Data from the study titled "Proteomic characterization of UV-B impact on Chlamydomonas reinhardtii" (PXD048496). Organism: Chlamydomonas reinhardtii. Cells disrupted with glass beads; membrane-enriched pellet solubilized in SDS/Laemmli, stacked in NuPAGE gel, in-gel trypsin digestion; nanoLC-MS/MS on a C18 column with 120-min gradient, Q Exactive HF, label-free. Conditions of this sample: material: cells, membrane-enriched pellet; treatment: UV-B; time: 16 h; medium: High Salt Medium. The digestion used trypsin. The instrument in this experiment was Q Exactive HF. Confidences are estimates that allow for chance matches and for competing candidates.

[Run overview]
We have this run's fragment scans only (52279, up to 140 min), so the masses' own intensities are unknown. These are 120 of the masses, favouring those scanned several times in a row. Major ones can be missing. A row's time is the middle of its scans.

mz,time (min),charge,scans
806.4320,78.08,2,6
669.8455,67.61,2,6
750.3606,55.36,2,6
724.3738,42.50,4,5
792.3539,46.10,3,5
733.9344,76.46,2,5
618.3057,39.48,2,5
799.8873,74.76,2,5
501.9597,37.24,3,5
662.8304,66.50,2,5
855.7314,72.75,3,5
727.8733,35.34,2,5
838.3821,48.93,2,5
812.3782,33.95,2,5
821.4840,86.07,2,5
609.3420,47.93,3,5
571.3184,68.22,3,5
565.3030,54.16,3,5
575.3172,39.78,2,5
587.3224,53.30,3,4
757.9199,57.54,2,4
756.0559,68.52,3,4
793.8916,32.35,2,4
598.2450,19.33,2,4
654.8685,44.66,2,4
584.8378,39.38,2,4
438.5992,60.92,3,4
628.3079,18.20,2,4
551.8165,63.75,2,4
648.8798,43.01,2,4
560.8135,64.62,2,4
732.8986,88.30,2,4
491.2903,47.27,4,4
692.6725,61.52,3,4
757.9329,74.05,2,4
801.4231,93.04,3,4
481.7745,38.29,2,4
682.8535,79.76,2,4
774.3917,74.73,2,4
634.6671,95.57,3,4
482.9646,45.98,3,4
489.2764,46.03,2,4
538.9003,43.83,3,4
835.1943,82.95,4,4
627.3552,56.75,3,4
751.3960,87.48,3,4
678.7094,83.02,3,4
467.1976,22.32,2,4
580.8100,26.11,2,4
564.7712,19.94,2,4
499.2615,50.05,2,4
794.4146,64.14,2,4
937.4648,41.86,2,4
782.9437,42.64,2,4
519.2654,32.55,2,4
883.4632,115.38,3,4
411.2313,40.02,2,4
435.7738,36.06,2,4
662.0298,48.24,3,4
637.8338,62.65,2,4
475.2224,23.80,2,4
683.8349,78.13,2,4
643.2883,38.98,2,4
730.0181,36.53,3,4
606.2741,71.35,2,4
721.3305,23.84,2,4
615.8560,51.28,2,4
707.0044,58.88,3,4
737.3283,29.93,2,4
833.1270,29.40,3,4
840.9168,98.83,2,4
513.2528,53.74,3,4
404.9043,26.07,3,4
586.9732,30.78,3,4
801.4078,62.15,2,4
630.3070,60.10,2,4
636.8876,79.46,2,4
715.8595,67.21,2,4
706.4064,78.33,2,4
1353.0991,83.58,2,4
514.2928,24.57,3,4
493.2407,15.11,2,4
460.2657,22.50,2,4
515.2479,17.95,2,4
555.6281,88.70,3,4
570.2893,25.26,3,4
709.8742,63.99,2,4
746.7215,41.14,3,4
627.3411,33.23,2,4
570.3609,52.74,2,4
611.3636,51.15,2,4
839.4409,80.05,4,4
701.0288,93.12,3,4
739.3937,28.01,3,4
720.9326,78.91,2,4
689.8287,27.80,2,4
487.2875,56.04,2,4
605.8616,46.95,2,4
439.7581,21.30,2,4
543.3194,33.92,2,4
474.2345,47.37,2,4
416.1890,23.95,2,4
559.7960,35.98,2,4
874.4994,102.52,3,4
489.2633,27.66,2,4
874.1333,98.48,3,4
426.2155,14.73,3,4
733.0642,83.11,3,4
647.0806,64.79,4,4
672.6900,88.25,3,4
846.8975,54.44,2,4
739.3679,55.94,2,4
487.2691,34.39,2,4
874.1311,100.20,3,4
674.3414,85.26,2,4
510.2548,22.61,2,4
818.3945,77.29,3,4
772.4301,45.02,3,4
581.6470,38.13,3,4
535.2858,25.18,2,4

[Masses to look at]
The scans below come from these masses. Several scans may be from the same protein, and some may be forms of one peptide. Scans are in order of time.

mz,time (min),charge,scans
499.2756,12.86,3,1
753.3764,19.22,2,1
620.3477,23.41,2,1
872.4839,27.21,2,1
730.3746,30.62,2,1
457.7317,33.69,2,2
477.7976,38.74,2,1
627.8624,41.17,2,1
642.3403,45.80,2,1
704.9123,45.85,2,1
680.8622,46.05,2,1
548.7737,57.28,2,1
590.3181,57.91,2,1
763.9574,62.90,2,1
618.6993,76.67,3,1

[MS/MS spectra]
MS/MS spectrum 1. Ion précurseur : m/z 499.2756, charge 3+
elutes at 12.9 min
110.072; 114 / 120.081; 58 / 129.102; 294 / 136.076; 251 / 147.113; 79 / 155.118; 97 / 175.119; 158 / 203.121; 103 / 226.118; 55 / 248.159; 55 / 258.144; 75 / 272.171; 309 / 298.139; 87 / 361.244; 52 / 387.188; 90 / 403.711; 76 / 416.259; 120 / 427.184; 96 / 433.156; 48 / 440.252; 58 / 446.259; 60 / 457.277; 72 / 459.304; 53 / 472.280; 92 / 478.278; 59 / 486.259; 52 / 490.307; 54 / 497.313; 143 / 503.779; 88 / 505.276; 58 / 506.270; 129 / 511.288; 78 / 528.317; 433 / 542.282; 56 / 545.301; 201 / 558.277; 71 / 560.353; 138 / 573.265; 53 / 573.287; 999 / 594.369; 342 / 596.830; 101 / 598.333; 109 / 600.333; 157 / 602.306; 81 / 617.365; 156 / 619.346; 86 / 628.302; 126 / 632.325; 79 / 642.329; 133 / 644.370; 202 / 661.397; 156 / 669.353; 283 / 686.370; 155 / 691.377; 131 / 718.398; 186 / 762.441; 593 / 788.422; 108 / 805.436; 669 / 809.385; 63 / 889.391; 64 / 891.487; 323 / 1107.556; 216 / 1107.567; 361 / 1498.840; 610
Ions assigned: y1 +K = 147.113 | y2 +T = 248.159 | y3 +L = 361.244 | y5 +QQ = 617.365 | y6 +T = 718.398 | y7 +S = 805.436 | b4 = 457.277 | b5 +A = 528.317 | b6 +Y = 691.377 | y1-H2O = 129.102 | y4-NH3 = 472.280 | y5-NH3 = 600.333 | y7-NH3 = 788.422 | b4-NH3 = 440.252 | b5-NH3 = 511.288 | imm. Y = 136.076
Possible identities:
#1 KLSQAYSTQQLTK (0.99)

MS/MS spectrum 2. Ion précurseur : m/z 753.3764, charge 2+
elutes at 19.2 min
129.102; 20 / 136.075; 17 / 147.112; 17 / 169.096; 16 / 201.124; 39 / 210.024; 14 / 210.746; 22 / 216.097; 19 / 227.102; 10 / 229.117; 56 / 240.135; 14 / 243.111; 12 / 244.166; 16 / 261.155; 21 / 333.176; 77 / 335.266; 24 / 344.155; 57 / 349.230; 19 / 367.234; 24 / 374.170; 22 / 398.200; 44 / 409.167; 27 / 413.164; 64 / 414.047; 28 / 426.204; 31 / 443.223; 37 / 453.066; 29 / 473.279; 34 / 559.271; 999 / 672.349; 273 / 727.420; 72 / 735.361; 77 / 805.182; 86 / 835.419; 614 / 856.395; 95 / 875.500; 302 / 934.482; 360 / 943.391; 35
Ions assigned: y1 +K = 147.112 | y3 +GE = 333.176 | y5 +PE = 559.271 | y6 +L = 672.349 | y7 +Y = 835.419 | y8 +V = 934.482 | b2 +VE = 229.117 | y1-H2O = 129.102 | a2 = 201.124 | int. TN = 216.097 | int. PE = 227.102 | int. TNQ = 344.155 | int. PEGE = 413.164 | int. TNQV = 443.223 | imm. Y = 136.075
Possible identities:
#1 VETNQVYLPEGEK (0.99)

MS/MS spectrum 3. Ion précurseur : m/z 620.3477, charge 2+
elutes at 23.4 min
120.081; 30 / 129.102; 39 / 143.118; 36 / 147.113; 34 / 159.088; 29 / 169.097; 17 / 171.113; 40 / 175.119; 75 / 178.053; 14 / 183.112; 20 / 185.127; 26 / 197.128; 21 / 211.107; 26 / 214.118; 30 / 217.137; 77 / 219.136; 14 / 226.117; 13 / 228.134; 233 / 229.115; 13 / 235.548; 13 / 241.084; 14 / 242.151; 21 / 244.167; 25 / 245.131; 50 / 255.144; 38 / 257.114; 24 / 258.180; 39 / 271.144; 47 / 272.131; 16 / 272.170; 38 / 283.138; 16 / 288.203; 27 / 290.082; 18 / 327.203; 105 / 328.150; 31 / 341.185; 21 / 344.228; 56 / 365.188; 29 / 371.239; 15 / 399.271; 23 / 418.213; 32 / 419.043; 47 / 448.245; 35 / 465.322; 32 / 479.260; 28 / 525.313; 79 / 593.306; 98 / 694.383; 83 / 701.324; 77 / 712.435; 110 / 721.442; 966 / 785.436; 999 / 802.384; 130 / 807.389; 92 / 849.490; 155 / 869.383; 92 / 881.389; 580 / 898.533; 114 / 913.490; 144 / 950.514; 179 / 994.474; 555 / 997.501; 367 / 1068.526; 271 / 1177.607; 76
Ions assigned: y1 +R = 175.119 | y2 +P = 272.170 | y7 = 785.436 | y8 +Q = 913.490 | b2 +IN = 228.134 | b3 +V = 327.203 | y2-NH3 = 255.144 | y5-CH4SO = 525.313 | y8-CH4SO = 849.490 | b2-NH3 = 211.107 | b9-H2O = 950.514
Possible identities:
#1 INVQPVGIM(ox)PR (0.95)

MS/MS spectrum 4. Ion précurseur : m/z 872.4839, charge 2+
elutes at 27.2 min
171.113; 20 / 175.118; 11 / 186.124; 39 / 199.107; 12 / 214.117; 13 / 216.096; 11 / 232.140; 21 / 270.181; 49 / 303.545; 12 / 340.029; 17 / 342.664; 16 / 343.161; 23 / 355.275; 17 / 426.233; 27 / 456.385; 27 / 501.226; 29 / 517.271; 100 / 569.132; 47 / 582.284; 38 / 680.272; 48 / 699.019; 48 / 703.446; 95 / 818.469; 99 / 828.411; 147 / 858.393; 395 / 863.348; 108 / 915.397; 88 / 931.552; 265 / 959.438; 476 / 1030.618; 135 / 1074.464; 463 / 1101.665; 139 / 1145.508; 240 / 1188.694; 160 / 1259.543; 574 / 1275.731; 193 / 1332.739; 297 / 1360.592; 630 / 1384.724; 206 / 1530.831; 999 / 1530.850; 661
Ions assigned: y6 = 703.446 | y7 +D = 818.469 | y8 +I = 931.552 | y9 +V = 1030.618 | y10 +A = 1101.665 | y11 +S = 1188.694 | y12 +S = 1275.731 | y13 +G = 1332.739 | y15 +PT = 1530.850 | b2 +NV = 214.117 | a2 = 186.124 | int. PTGS = 343.161 | int. PTGSSA = 501.226
Possible identities:
#1 NVPTGSSAVIDSTVLRK (0.99)
Probably co-isolated: LGVLTNADTPEDAAEAR [z=2] - b2 = 171.113 | y1 = 175.118 | b3 = 270.181 | y5 = 517.271 | y8 = 858.393 | y9 = 959.438 | y10 = 1074.464 | y11 = 1145.508 | y12 = 1259.543 | y13 = 1360.592

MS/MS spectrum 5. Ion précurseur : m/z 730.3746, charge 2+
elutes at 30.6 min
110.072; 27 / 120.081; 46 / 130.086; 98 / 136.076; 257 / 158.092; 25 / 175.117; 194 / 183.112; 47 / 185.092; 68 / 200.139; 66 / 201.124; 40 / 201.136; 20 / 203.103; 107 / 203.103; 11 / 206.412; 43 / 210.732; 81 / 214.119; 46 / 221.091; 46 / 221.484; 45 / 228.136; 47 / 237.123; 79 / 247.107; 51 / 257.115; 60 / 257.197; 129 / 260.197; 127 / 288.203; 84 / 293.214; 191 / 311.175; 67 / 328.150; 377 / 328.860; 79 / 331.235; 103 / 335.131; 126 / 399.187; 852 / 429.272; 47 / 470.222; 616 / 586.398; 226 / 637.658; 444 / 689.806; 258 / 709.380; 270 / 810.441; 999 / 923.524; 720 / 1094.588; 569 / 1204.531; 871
Ions assigned: y2 +IK = 260.197 | y6 = 709.380 | y7 +T = 810.441 | y8 +L = 923.524 | y10 +GN = 1094.588 | b2 +TT = 203.103 | y1-NH3 = 130.086 | b2-H2O = 185.092 | imm. Y = 136.076
Possible identities:
#1 TTYGNLTNAYTIK (0.99)

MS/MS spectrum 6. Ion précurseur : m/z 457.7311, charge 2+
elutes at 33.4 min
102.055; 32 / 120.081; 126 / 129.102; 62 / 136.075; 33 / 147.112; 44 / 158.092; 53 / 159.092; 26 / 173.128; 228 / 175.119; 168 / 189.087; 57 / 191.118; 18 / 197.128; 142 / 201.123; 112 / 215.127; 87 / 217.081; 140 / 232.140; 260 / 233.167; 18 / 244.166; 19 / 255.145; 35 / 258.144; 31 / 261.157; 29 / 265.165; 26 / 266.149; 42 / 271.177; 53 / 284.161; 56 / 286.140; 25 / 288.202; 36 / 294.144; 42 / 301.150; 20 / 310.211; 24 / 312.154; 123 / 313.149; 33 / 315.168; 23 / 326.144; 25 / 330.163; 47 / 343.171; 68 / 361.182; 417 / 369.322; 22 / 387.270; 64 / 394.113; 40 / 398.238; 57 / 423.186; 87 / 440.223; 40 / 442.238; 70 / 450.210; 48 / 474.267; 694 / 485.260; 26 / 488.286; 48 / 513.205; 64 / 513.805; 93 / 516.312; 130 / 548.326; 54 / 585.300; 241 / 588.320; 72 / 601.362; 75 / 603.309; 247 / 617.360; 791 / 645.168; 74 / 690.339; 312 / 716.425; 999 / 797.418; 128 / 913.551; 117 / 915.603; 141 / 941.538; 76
Ions assigned: y1 +R = 175.119 | y2 +G = 232.140 | y3 +E = 361.182 | y4 +L = 474.267 | y5 +E = 603.309 | y6 +S = 690.339 | b3 +(pyro)-QLS = 312.154 | y1-NH3 = 158.092 | y3-H2O = 343.171 | y5-H2O = 585.300 | b3-H2O = 294.144 | b4-H2O = 423.186 | a2 = 197.128 | a3 = 284.161 | int. LSE = 330.163 | imm. E = 102.055
Possible identities:
#1 (pyro)-QLSELEGR (0.99)

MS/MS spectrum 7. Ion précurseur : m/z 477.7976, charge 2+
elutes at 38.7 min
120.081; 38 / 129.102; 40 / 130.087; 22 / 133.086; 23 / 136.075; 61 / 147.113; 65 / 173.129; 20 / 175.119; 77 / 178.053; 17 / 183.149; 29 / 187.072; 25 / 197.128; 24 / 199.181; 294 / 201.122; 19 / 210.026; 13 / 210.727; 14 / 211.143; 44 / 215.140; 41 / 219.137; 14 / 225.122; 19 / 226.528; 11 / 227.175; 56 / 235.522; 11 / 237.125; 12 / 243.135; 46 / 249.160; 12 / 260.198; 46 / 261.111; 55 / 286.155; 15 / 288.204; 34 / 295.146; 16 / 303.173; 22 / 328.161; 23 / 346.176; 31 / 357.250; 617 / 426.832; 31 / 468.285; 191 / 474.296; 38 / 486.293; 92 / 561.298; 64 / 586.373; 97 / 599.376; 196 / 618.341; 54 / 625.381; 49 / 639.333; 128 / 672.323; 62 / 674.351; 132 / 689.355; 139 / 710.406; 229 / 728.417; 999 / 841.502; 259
Ions assigned: y1 +K = 147.113 | y2 +L = 260.198 | y3 +P = 357.250 | y4 +E = 486.293 | y5 +I = 599.376 | y6 +E = 728.417 | y7 +I = 841.502 | b2 +LI = 227.175 | y1-H2O = 129.102 | y1-NH3 = 130.087 | y4-H2O = 468.285 | y6-H2O = 710.406 | a2 = 199.181 | int. PL-CO = 183.149 | int. PL = 211.143 | int. IE-CO = 215.140 | int. IE-H2O = 225.122 | int. IE = 243.135
Possible identities:
#1 LIEIEPLK (0.99)

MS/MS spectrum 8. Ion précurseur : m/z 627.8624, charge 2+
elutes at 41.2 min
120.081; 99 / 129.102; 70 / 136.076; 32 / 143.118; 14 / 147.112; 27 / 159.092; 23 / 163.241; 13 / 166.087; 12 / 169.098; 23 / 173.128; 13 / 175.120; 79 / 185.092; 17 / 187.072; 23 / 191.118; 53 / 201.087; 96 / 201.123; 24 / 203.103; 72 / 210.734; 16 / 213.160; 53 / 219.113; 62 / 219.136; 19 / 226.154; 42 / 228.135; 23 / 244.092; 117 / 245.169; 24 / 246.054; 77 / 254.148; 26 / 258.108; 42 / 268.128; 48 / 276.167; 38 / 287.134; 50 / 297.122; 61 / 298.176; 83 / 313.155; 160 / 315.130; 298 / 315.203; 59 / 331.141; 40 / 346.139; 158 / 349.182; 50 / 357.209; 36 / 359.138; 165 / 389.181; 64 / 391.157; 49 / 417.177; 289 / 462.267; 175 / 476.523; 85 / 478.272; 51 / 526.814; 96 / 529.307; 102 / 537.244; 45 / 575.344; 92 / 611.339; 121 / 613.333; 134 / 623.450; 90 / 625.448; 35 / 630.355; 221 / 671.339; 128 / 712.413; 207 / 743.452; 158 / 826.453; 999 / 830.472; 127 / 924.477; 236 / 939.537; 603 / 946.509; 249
Ions assigned: y1 +R = 175.120 | y3 +SS = 349.182 | y4 +L = 462.267 | y6 +HI = 712.413 | y7 +N = 826.453 | y8 +L = 939.537 | y9²⁺ +L = 526.814 | b2 +TT = 203.103 | b2-H2O = 185.092 | b3-H2O = 298.176
Possible identities:
#1 TTLLNHILSSR (0.99)

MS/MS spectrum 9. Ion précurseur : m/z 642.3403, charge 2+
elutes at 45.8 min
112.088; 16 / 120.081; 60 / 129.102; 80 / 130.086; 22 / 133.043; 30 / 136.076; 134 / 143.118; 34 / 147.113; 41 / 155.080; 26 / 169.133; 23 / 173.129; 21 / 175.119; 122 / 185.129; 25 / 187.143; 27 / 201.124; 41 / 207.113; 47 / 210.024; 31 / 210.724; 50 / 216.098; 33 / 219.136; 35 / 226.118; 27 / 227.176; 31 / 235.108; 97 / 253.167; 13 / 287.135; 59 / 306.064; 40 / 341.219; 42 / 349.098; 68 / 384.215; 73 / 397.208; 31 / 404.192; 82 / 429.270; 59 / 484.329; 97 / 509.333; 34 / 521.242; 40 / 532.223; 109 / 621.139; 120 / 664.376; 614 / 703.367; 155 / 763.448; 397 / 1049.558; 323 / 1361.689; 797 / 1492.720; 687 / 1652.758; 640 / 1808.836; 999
Ions assigned: y1 +R = 175.119 | y6 = 664.376 | y7 +V = 763.448 | y10 +TNA = 1049.558 | b2 +YA = 235.108 | b5 +TNA = 521.242 | a2 = 207.113 | int. ATN = 287.135 | imm. R-NH3 = 112.088 | imm. F = 120.081 | imm. Y = 136.076
Possible identities:
#1 YATNAVSAALFR (0.90)

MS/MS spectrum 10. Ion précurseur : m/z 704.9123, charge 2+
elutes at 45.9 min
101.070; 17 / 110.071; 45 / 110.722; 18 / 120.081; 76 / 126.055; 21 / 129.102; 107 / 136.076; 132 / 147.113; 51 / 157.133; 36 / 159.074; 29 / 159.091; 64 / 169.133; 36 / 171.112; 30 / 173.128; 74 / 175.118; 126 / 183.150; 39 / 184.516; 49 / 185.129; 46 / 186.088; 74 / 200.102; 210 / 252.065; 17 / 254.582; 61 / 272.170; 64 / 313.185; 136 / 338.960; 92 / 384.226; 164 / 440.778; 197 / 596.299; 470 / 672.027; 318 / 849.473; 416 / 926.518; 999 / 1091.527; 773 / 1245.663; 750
Ions assigned: y1 +K = 147.113 | y9 = 926.518 | b2 +AQ = 200.102 | b3 +L = 313.185 | b4 +A = 384.226 | y1-H2O = 129.102 | b13-NH3 = 1245.663 | int. LA-CO = 157.133 | int. AV = 171.112 | int. LA = 185.129 | int. PAAQLD = 596.299 | imm. Q = 101.070
Possible identities:
#1 AQLAVPAAQLDLAK (0.90)

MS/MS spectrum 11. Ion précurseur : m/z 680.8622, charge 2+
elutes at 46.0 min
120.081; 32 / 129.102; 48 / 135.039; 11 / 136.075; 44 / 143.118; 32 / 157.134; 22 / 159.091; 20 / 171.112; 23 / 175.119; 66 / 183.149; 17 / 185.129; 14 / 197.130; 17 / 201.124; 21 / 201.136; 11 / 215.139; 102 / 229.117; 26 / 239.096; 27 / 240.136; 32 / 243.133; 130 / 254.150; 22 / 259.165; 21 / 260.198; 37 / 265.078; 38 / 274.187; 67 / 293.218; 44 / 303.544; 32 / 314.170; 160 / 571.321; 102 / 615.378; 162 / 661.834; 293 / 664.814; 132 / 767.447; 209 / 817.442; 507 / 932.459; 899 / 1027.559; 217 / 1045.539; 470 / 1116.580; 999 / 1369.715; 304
Ions assigned: y1 +R = 175.119 | y2 +V = 274.187 | y5 +LVE = 615.378 | y7 +SD = 817.442 | y8 +D = 932.459 | y9 +L = 1045.539 | y10 +A = 1116.580 | b2 +LE = 243.133 | b3 +A = 314.170 | y9-H2O = 1027.559 | a2 = 215.139 | int. AL-CO = 157.134 | int. AL = 185.129 | int. LD-CO = 201.124 | int. LD = 229.117
Possible identities:
#1 LEALDSDLVEVR via the M+2 peak (0.99)

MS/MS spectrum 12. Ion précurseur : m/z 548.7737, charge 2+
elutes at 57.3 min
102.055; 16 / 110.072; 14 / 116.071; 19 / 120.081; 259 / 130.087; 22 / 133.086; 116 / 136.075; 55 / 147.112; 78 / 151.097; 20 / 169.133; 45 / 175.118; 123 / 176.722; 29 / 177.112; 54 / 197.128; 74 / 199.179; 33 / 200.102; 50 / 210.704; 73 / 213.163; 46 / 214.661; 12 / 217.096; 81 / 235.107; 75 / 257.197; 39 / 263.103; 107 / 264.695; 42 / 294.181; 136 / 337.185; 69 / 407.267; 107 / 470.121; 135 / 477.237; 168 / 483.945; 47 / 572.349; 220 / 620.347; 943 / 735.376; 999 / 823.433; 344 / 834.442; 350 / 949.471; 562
Ions assigned: y1 +R = 175.118 | y5 = 620.347 | y6 +D = 735.376 | y7 +V = 834.442 | y8 +D = 949.471 | b2 +FD = 263.103 | a2 = 235.107 | imm. F = 120.081
Possible identities:
#1 FDVDAFINR (0.99)

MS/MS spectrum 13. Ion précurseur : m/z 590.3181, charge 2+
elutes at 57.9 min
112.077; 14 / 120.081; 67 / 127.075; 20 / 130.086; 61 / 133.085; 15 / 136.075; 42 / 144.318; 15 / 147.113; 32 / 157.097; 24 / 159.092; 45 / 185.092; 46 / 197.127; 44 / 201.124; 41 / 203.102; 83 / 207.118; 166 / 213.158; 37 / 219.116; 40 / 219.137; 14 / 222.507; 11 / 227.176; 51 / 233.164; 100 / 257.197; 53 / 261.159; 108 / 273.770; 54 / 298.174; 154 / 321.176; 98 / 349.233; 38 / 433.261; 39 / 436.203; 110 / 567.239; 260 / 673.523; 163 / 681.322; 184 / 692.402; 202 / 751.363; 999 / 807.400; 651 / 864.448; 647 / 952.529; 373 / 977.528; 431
Ions assigned: y1 +K = 147.113 | y3 +SS = 321.176 | y4 +D = 436.203 | y5 +M = 567.239 | y7 +AL = 751.363 | y8 +L = 864.448 | y9 +L = 977.528 | b2 +TT = 203.102 | y1-NH3 = 130.086 | b2-H2O = 185.092 | b3-H2O = 298.174 | int. LL = 227.176
Possible identities:
#1 TTLLALMDSSK (0.99)

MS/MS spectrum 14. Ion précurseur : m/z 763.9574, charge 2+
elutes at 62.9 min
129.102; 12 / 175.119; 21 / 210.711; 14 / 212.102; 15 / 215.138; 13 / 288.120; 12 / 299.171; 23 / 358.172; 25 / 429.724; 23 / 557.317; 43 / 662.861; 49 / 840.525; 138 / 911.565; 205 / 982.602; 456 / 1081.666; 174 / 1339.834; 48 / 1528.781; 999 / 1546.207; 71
Ions assigned: y1 +R = 175.119 | y8 = 840.525 | y9 +A = 911.565 | y10 +A = 982.602 | y11 +V = 1081.666 | b3 +VAQ = 299.171
Possible identities:
#1 VAQFVAAGLPVVVTR (0.90)

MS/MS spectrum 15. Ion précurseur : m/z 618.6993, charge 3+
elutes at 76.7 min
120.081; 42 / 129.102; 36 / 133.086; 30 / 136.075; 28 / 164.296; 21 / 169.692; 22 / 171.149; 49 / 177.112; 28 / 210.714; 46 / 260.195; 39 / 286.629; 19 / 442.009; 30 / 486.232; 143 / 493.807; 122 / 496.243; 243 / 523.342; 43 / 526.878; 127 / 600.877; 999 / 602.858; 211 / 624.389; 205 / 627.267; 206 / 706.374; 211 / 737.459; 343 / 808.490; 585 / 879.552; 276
Ions assigned: y2 +LK = 260.195 | y5 +VQH = 624.389 | y6 +L = 737.459 | y7 +A = 808.490 | y8 +A = 879.552 | y1-H2O = 129.102 | a2 = 171.149
Possible identities:
#1 VVPPEATPLAAALVQHLK (0.90)

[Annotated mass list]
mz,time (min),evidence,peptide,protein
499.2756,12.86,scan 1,KLSQAYSTQQLTK,ycf78
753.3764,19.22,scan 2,VETNQVYLPEGEK,ycf78
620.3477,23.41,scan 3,INVQPVGIM(ox)PR,ycf78
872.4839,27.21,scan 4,NVPTGSSAVIDSTVLRK,ycf78
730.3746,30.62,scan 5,TTYGNLTNAYTIK,ycf78
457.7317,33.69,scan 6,(pyro)-QLSELEGR,CobW C-terminal domain-containing protein (A0A2K3CSE2)
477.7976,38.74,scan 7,LIEIEPLK,ycf78
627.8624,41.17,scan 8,TTLLNHILSSR,CobW C-terminal domain-containing protein (A0A2K3CSE2)
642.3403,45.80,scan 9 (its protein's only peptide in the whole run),YATNAVSAALFR,Probable M18 family aminopeptidase 2 (A0A2K3DA52) (rests on one peptide)
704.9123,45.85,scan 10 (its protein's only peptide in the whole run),AQLAVPAAQLDLAK,Conserved oligomeric Golgi complex subunit 5 (A0A2K3CQD5) (rests on one peptide)
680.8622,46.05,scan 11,LEALDSDLVEVR via the M+2 peak,ABC transporter domain-containing protein (A0A2K3E6A7)
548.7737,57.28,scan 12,FDVDAFINR,ycf78
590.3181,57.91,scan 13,TTLLALMDSSK,ycf78
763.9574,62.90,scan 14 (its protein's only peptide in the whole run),VAQFVAAGLPVVVTR,Cytidyltransferase-like domain-containing protein (A0A2K3DNV8) (rests on one peptide)
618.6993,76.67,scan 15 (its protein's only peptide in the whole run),VVPPEATPLAAALVQHLK,tRNA (adenine(58)-N(1))-methyltransferase non-catalytic subunit TRM6 (A0A2K3D6S5) (rests on one peptide)

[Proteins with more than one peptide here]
- Scans 1, 2, 3, 4, 5, 7, 12 and 13: 8 peptides of Uncharacterized membrane protein ycf78 (ycf78, P36495). These scans cover residues 23-30, 844-852, 1154-1166, 1296-1312, 1554-1566, 1775-1785, 1942-1952 and 1967-1979 of its 1995 residues.
- Scans 6 and 8: 2 peptides of CobW C-terminal domain-containing protein (CHLRE_16g692901v5, A0A2K3CSE2). These scans cover residues 97-107 and 258-265 of its 518 residues.